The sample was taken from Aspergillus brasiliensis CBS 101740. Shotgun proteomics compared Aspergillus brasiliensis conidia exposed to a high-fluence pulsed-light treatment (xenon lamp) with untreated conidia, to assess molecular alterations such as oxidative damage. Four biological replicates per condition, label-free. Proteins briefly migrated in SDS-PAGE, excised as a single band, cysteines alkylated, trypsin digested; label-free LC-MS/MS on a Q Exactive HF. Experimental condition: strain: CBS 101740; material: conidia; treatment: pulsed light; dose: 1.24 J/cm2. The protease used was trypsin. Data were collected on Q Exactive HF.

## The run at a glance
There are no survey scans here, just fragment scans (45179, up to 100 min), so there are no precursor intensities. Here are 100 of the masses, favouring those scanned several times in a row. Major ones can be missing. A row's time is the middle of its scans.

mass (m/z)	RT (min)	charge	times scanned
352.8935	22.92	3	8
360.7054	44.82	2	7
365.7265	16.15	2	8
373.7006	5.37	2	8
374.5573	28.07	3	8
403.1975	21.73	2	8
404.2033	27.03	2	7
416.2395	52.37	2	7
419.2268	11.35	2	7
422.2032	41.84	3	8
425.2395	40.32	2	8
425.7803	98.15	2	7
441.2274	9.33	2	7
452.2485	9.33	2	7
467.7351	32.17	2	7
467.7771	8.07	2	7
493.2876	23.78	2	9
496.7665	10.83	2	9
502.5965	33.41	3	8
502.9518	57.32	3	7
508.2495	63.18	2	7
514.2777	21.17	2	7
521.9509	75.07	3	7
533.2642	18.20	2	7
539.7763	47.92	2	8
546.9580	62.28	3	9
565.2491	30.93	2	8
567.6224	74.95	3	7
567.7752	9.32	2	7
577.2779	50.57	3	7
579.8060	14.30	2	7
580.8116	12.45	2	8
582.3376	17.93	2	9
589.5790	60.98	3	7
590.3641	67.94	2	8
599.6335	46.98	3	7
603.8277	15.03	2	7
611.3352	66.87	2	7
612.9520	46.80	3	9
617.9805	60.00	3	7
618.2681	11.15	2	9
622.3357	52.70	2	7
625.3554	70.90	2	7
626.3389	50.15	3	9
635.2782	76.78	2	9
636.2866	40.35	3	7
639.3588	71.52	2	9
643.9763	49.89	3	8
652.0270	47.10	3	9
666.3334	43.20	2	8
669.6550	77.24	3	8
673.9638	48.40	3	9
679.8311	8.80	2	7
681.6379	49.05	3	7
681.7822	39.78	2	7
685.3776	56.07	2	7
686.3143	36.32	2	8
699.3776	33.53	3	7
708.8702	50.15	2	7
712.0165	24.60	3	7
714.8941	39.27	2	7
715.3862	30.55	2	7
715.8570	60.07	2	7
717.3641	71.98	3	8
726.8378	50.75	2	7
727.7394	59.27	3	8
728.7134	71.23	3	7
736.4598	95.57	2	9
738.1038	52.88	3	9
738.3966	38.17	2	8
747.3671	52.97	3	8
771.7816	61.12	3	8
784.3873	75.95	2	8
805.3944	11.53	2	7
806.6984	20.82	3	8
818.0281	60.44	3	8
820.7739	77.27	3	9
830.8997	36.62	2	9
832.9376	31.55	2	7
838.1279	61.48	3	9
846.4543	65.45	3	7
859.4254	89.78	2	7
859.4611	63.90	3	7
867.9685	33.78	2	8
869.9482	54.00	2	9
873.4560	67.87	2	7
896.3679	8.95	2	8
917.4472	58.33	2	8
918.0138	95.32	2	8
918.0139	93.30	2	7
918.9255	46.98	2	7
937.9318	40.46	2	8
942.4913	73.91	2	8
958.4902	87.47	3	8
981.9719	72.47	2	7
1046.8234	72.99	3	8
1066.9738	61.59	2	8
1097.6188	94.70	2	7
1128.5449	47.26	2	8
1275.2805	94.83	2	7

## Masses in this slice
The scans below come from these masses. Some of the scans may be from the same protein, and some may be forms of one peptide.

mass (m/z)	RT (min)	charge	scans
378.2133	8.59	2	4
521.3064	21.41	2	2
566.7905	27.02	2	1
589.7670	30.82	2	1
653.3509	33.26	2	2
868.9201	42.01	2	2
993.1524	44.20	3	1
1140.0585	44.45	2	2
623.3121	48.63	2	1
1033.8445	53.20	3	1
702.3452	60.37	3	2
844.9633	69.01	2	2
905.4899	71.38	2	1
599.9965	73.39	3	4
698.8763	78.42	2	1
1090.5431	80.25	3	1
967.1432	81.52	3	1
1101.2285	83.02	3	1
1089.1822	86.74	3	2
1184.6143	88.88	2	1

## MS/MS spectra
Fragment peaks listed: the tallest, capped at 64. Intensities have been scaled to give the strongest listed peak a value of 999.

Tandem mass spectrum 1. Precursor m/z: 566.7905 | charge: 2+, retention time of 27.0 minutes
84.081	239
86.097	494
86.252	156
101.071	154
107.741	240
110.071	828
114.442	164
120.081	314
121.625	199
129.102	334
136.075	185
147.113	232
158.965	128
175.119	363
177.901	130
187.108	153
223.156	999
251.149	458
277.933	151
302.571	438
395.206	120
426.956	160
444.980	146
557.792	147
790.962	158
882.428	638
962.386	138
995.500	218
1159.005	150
Fragment assignments:
  175.119 y1 +R
  882.428 y8
  995.500 y9 +I
  251.149 b2 +HI
  223.156 a2
  557.792 prec-H2O 2+
  86.097 Imm-L/I
  110.071 Imm-H
  120.081 Imm-F
Sequences that fit:
1) HITIFSDSGR [probable]

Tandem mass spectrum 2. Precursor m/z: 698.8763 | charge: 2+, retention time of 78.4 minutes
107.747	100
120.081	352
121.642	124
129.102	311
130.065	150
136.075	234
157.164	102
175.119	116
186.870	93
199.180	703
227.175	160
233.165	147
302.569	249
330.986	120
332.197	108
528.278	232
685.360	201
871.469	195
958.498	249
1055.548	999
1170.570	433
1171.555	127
Fragment assignments:
  175.119 y1 +R
  685.360 y5
  871.469 y7 +SV
  958.498 y8 +S
  1055.548 y9 +P
  528.278 y9 2+
  1170.570 y10 +D
  227.175 b2 +LI
  199.180 a2
  120.081 Imm-F
  136.075 Imm-Y
Sequences that fit:
1) LIDPSSVSYIFR [confident]

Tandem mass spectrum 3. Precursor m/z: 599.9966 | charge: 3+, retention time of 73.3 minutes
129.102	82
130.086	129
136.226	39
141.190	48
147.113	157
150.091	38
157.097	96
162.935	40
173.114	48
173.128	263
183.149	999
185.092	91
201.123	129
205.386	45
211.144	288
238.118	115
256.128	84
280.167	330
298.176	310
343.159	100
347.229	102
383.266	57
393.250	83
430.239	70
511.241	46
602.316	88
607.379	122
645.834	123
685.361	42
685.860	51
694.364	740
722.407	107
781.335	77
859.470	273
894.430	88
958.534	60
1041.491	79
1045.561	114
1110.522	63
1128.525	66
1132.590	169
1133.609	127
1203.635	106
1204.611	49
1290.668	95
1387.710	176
Fragment assignments:
  147.113 y1 +K
  347.229 y3 +SL
  607.379 y5 +LF
  722.407 y6 +D
  859.470 y7 +H
  430.239 y7 2+
  958.534 y8 +V
  1045.561 y9 +S
  1132.590 y10 +S
  1203.635 y11 +A
  602.316 y11 2+
  1290.668 y12 +S
  645.834 y12 2+
  1387.710 y13 +P
  694.364 y13 2+
  211.144 b2 +PI
  298.176 b3 +S
  129.102 y1-H2O
  130.086 y1-NH3
  685.361 y13-H2O 2+
  280.167 b3-H2O
  393.250 b4-H2O
  183.149 a2
  157.097 PS-CO internal
  173.128 IS-CO internal
  185.092 PS internal
  201.123 IS internal
  238.118 PSA-H2O internal
  256.128 PSA internal
  343.159 PSAS internal
  685.860 y13-H2O 2+ isotope
Sequences that fit:
1) PISIPSASSVHDLFSLK [confident]

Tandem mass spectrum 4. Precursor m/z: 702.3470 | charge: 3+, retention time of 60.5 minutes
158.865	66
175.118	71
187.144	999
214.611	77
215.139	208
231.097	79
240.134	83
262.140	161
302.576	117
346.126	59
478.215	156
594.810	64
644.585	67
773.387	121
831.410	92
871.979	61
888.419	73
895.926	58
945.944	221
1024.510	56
Fragment assignments:
  262.140 y2 +KD
  478.215 y4 +SE
  594.810 y10 2+
  773.387 y13 2+ +EID
  945.944 y16 2+ +TED
  215.139 b2 +TL
  231.097 y4-NH3 2+
  187.144 a2
  346.126 TED internal
Sequences that fit:
1) TLTEDEIDERLQAISEKD [probable]

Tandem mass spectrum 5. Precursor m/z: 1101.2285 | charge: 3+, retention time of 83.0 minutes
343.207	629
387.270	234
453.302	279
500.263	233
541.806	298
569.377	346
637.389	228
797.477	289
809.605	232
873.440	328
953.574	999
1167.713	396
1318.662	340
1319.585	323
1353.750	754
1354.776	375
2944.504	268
Fragment assignments:
  343.207 y3 +PAR
  569.377 y5 +LL
  797.477 y7 +LD
  953.574 y9 +GV
  1167.713 y11 +TL
  1353.750 y13 +GE
Sequences that fit:
1) SESDGAGGVIEKEEGETTAVGETLGVLDLLPAR at M+2 [possible]

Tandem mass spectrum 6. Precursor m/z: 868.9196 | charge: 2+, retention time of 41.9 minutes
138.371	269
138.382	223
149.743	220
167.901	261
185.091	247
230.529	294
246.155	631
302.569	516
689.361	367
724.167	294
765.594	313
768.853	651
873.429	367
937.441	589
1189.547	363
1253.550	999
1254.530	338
Fragment assignments:
  246.155 y2 +AR
  689.361 y7
  937.441 y9 +M[+15.9949]T
  1253.550 y12 +GC[+57.0215]V
  768.853 y15 2+ +PSV
  185.091 SP internal
Sequences that fit:
1) ISPSVGC[+57.0215]VM[+15.9949]TGSIADAR [probable]

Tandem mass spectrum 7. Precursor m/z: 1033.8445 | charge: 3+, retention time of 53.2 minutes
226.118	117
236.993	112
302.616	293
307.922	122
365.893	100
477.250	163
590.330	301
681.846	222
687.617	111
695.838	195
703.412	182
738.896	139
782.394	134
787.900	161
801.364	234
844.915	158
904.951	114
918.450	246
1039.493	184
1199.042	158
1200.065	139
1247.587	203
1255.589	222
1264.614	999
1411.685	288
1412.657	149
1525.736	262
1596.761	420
Fragment assignments:
  782.394 y7
  1039.493 y9 +EQ
  1264.614 y11 +PQ
  1411.685 y12 +F
  1525.736 y13 +N
  1596.761 y14 +A
  1199.042 y22 2+
  1255.589 y23 2+ +I
  477.250 b5
  590.330 b6 +I
  703.412 b7 +I
  695.838 b14 2+
  787.900 b16 2+ +IA
  844.915 b17 2+ +N
  918.450 b18 2+ +F
  1247.587 y11-NH3
  226.118 b3-NH3
Sequences that fit:
1) GKGSFIITSSMSGHIANFPQEQTSYNVAK [probable]

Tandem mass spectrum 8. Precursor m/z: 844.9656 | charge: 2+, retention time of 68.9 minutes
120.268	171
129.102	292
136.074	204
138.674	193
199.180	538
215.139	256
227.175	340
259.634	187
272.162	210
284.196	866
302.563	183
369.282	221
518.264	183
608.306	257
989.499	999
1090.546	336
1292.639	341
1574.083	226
Fragment assignments:
  608.306 y5
  989.499 y9
  1090.546 y10 +T
  1292.639 y12 +TT
  227.175 b2 +LL
  284.196 b3 +G
  129.102 y1-H2O
  199.180 a2
  215.139 LT internal
Sequences that fit:
1) LLGLTTTPNGIEFQGK [probable]

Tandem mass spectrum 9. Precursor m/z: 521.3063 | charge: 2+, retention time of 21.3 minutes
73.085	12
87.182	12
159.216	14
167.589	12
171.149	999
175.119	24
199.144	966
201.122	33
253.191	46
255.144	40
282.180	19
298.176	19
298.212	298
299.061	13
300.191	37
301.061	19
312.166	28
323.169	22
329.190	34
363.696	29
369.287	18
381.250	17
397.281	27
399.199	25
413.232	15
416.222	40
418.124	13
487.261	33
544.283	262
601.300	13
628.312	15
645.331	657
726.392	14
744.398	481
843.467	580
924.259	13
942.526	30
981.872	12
Fragment assignments:
  175.119 y1 +R
  329.190 y3 +GP
  416.222 y4 +S
  487.261 y5 +A
  544.283 y6 +G
  645.331 y7 +T
  323.169 y7 2+
  744.398 y8 +V
  843.467 y9 +V
  199.144 b2 +VV
  298.212 b3 +V
  397.281 b4 +V
  255.144 y2-NH3
  312.166 y3-NH3
  399.199 y4-NH3
  726.392 y8-H2O
  363.696 y8-H2O 2+
  413.232 y9-H2O 2+
  171.149 a2
  369.287 a4
  201.122 VT internal
  282.180 VVT-H2O internal
  300.191 VVT internal
Sequences that fit:
1) VVVVTGASGPR [confident]

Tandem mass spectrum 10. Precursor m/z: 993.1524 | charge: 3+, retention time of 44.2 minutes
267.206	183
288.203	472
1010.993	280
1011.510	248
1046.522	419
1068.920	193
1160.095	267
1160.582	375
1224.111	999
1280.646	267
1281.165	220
Fragment assignments:
  288.203 y2 +LR
  1010.993 y18 2+
  1046.522 y19 2+ +A
  1160.095 y21 2+ +NI
  1224.111 y23 2+ +GA
  1280.646 y24 2+ +L
Sequences that fit:
1) GC[+57.0215]AELGANIALTYSSRPQGGEKNAEDLR [possible]

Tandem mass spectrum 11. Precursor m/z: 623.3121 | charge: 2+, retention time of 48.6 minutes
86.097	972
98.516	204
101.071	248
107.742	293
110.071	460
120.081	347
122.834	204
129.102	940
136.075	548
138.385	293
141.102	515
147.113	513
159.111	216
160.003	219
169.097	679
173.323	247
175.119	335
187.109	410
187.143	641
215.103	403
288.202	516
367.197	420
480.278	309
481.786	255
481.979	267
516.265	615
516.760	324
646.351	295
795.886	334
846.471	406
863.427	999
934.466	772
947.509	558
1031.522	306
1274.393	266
Fragment assignments:
  147.113 y1 +K
  367.197 y3 +GY
  480.278 y4 +I
  863.427 y7 +GYY
  934.466 y8 +A
  1031.522 y9 +P
  516.265 y9 2+
  215.103 b2 +VD
  129.102 y1-H2O
  187.109 a2
  141.102 PA-CO internal
  169.097 PA internal
  86.097 Imm-L/I
  136.075 Imm-Y
Sequences that fit:
1) VDPAGYYIGYK [confident]

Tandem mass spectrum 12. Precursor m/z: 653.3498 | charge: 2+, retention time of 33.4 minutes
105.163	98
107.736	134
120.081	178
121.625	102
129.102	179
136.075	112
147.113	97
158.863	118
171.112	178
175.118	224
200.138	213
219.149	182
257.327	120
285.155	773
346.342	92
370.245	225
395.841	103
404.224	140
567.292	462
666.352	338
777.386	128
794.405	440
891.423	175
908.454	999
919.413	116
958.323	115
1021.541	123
Fragment assignments:
  175.118 y1 +R
  404.224 y3 +TQ
  567.292 y4 +Y
  666.352 y5 +V
  794.405 y6 +Q
  908.454 y7 +N
  1021.541 y8 +I
  171.112 b2 +LG
  285.155 b3 +N
  777.386 y6-NH3
  891.423 y7-NH3
  136.075 Imm-Y
Sequences that fit:
1) LGNINQVYTQR [confident]

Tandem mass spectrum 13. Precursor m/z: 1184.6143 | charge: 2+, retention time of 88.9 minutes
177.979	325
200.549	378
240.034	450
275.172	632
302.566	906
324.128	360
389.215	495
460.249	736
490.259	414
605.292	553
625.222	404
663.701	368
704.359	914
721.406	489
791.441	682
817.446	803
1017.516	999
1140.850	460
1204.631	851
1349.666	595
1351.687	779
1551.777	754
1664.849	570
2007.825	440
Fragment assignments:
  275.172 y3 +AGK
  389.215 y4 +N
  460.249 y5 +A
  791.441 y8 +AFI
  1204.631 y12
  1351.687 y13 +F
  1551.777 y15 +AE
  1664.849 y16 +L
  490.259 b4
  605.292 b5 +D
  704.359 b6 +V
  817.446 b7 +L
  1017.516 b9 +AE
  1349.666 b12 +FGQ
Sequences that fit:
1) KFVDDVLAEFGQIDAFIANAGK [confident]

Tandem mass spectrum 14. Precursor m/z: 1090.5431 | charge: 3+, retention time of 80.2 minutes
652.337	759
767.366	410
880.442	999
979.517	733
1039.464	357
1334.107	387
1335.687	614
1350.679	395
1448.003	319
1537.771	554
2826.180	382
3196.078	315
Fragment assignments:
  652.337 y6
  767.366 y7 +D
  880.442 y8 +I
  979.517 y9 +V
  1335.687 y13
  1537.771 y15 +TT
Sequences that fit:
1) ELKGAYVYLASDASTYTTGADLVIDGGYTVR [possible]

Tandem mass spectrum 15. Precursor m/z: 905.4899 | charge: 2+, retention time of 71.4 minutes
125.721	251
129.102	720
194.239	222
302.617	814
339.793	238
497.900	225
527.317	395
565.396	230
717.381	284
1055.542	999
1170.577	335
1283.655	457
Fragment assignments:
  1055.542 y9
  1170.577 y10 +D
  1283.655 y11 +I
  527.317 b5
Sequences that fit:
1) VADKLIDPSSVSYIFR [possible]

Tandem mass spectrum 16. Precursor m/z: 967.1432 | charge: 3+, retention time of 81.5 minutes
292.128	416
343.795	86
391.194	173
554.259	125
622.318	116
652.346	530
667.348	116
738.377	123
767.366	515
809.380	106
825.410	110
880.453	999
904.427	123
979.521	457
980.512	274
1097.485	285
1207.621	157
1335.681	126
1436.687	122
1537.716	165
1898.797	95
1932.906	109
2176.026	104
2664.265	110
Fragment assignments:
  652.346 y6
  767.366 y7 +D
  880.453 y8 +I
  979.521 y9 +V
  1207.621 y11 +DL
  1335.681 y13 +GA
  292.128 b3 +GAY
  391.194 b4 +V
  554.259 b5 +Y
  667.348 b6 +L
  738.377 b7 +A
  825.410 b8 +S
Sequences that fit:
1) GAYVYLASDASTYTTGADLVIDGGYTVR [probable]

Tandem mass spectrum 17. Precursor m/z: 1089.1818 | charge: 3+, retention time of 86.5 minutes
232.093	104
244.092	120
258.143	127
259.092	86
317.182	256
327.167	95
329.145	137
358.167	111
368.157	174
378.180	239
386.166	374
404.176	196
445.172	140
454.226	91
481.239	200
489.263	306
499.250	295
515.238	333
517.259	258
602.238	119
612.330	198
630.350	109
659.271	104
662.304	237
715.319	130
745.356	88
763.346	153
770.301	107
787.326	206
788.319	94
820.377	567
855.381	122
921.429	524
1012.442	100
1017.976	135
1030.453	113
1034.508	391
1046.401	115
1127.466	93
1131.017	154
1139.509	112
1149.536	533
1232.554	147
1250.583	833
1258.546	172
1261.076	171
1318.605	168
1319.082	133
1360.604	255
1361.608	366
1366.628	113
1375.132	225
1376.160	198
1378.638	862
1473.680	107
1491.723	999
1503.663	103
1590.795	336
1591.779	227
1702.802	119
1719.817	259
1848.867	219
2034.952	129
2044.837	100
Fragment assignments:
  378.180 y3 +C[+57.0215]AK
  515.238 y4 +H
  662.304 y5 +F
  763.346 y6 +T
  820.377 y7 +G
  921.429 y8 +T
  1034.508 y9 +L
  1149.536 y10 +D
  1250.583 y11 +T
  1378.638 y12 +Q
  1491.723 y13 +I
  1590.795 y14 +V
  1719.817 y15 +E
  1848.867 y16 +E
  2034.952 y17 +W
  1017.976 y17 2+
  1139.509 y19 2+ +QD
  1232.554 y21 2+ +SV
  1261.076 y22 2+ +G
  1318.605 y23 2+ +D
  1375.132 y24 2+ +L
  404.176 b5
  517.259 b6 +I
  630.350 b7 +L
  745.356 y6-H2O
  1361.608 y12-NH3
  1702.802 y15-NH3
  1131.017 y19-NH3 2+
  1366.628 y24-NH3 2+
  329.145 b4-H2O
  386.166 b5-H2O
  499.250 b6-H2O
  612.330 b7-H2O
  489.263 a6
  232.093 SSG internal
  244.092 QD internal
  258.143 SGI internal
  259.092 EE internal
  445.172 WEE internal
Sequences that fit:
1) TASSGILDGSVQDWEEVIQTDLTGTFHC[+57.0215]AK [confident]

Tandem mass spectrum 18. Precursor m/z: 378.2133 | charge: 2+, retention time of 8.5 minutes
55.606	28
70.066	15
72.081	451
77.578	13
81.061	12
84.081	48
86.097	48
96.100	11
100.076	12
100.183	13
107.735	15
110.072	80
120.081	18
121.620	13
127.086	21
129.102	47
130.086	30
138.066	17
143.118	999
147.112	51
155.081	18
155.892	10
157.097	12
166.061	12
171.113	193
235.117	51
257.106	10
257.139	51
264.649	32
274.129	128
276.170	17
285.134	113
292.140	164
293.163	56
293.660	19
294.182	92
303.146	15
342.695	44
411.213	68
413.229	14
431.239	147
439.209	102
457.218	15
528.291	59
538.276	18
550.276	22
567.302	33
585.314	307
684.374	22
Fragment assignments:
  147.112 y1 +K
  294.182 y2 +F
  431.239 y3 +H
  528.291 y4 +P
  264.649 y4 2+
  585.314 y5 +G
  293.163 y5 2+
  684.374 y6 +V
  342.695 y6 2+
  171.113 b2 +AV
  129.102 y1-H2O
  130.086 y1-NH3
  276.170 y2-H2O
  413.229 y3-H2O
  143.118 a2
  127.086 GP-CO internal
  155.081 GP internal
  157.097 VG internal
  235.117 PH internal
  257.139 HF-CO internal
  285.134 HF internal
  292.140 GPH internal
  439.209 GPHF internal
  70.066 Imm-P
  72.081 Imm-V
  84.081 Imm-K-NH3
  110.072 Imm-H
  120.081 Imm-F
Sequences that fit:
1) AVGPHFK [confident]

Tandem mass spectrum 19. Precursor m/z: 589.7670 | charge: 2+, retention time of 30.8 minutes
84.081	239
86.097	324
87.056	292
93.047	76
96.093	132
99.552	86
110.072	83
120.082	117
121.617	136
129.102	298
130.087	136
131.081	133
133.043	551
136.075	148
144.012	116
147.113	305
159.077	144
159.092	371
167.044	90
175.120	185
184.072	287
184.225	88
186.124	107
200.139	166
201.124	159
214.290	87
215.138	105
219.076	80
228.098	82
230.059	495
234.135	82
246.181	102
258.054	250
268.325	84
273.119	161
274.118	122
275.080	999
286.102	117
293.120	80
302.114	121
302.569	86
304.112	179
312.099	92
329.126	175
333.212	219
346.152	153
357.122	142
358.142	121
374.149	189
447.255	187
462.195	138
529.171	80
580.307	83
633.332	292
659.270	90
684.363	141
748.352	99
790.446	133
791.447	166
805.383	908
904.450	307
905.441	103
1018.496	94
Fragment assignments:
  147.113 y1 +K
  246.181 y2 +V
  333.212 y3 +S
  447.255 y4 +N
  633.332 y5 +W
  805.383 y7 +GD
  904.450 y8 +V
  1018.496 y9 +N
  275.080 b2 +C[+57.0215]N
  374.149 b3 +V
  129.102 y1-H2O
  130.087 y1-NH3
  258.054 b2-NH3
  357.122 b3-NH3
  529.171 b5-NH3
  133.043 a1
  346.152 a3
  274.118 DW-CO internal
  302.114 DW internal
  84.081 Imm-K-NH3
  87.056 Imm-N
  159.092 Imm-W
Sequences that fit:
1) C[+57.0215]NVGDWNSVK [confident]

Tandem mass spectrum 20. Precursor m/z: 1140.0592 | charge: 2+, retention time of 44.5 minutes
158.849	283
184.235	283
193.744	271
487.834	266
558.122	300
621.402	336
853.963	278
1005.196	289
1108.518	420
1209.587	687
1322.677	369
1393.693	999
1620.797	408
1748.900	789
Fragment assignments:
  1108.518 y10
  1209.587 y11 +T
  1322.677 y12 +L
  1393.693 y13 +A
  1748.900 y17
Sequences that fit:
1) GC[+57.0215]AELGANIALTYSSRPQGGEK [possible]

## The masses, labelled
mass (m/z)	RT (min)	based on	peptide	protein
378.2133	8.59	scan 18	AVGPHFK	L-xylulose reductase (A0A1L9UB81)
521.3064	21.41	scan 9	VVVVTGASGPR	L-xylulose reductase (A0A1L9UB81)
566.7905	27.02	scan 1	HITIFSDSGR	Proteasome subunit alpha type (A0A1L9UWU6)
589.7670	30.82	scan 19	C[+57.0215]NVGDWNSVK	L-xylulose reductase (A0A1L9UB81)
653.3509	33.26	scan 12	LGNINQVYTQR	Proteasome subunit alpha type (A0A1L9UWU6)
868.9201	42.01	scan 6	ISPSVGC[+57.0215]VM[+15.9949]TGSIADAR	Proteasome subunit alpha type (A0A1L9UWU6)
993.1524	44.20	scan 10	GC[+57.0215]AELGANIALTYSSRPQGGEKNAEDLR (uncertain)	L-xylulose reductase (A0A1L9UB81), if the peptide is right
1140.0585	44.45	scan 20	GC[+57.0215]AELGANIALTYSSRPQGGEK (uncertain)	L-xylulose reductase (A0A1L9UB81), if the peptide is right
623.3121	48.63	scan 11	VDPAGYYIGYK	Proteasome subunit alpha type (A0A1L9UWU6)
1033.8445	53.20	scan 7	GKGSFIITSSMSGHIANFPQEQTSYNVAK	L-xylulose reductase (A0A1L9UB81)
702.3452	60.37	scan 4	TLTEDEIDERLQAISEKD	Proteasome subunit alpha type (A0A1L9UWU6)
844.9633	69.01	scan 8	LLGLTTTPNGIEFQGK	Trehalose-6-phosphate synthase (A0A1L9UNK1)
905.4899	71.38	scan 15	VADKLIDPSSVSYIFR (uncertain)	Proteasome subunit alpha type (A0A1L9UWU6), if the peptide is right
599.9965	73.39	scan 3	PISIPSASSVHDLFSLK	L-xylulose reductase (A0A1L9UB81)
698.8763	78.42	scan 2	LIDPSSVSYIFR	Proteasome subunit alpha type (A0A1L9UWU6)
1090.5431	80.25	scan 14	ELKGAYVYLASDASTYTTGADLVIDGGYTVR (uncertain)	L-xylulose reductase (A0A1L9UB81), if the peptide is right
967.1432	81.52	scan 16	GAYVYLASDASTYTTGADLVIDGGYTVR	L-xylulose reductase (A0A1L9UB81)
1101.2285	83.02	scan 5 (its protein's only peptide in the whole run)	SESDGAGGVIEKEEGETTAVGETLGVLDLLPAR at M+2 (uncertain)	C2H2-type domain-containing protein (A0A1L9UB76), if the peptide is right (rests on one peptide)
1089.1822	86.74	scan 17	TASSGILDGSVQDWEEVIQTDLTGTFHC[+57.0215]AK	L-xylulose reductase (A0A1L9UB81)
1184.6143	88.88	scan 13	KFVDDVLAEFGQIDAFIANAGK	L-xylulose reductase (A0A1L9UB81)

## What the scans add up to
- Scans 1, 2, 4, 6, 11 and 12: 6 peptides of Proteasome subunit alpha type (ASPBRDRAFT_51778, A0A1L9UWU6). These scans cover residues 9-18, 57-85, 115-125, 151-161 and 236-253 of its 253 residues. Scan 15 may belong here too.
- Scans 3, 7, 9, 13, 16, 17, 18 and 19: 8 peptides of L-xylulose reductase (ASPBRDRAFT_46084, A0A1L9UB81). These scans cover residues 41-57, 60-70, 118-186, 189-217 and 278-305 of its 305 residues. Scans 10, 14 and 20 may belong here too.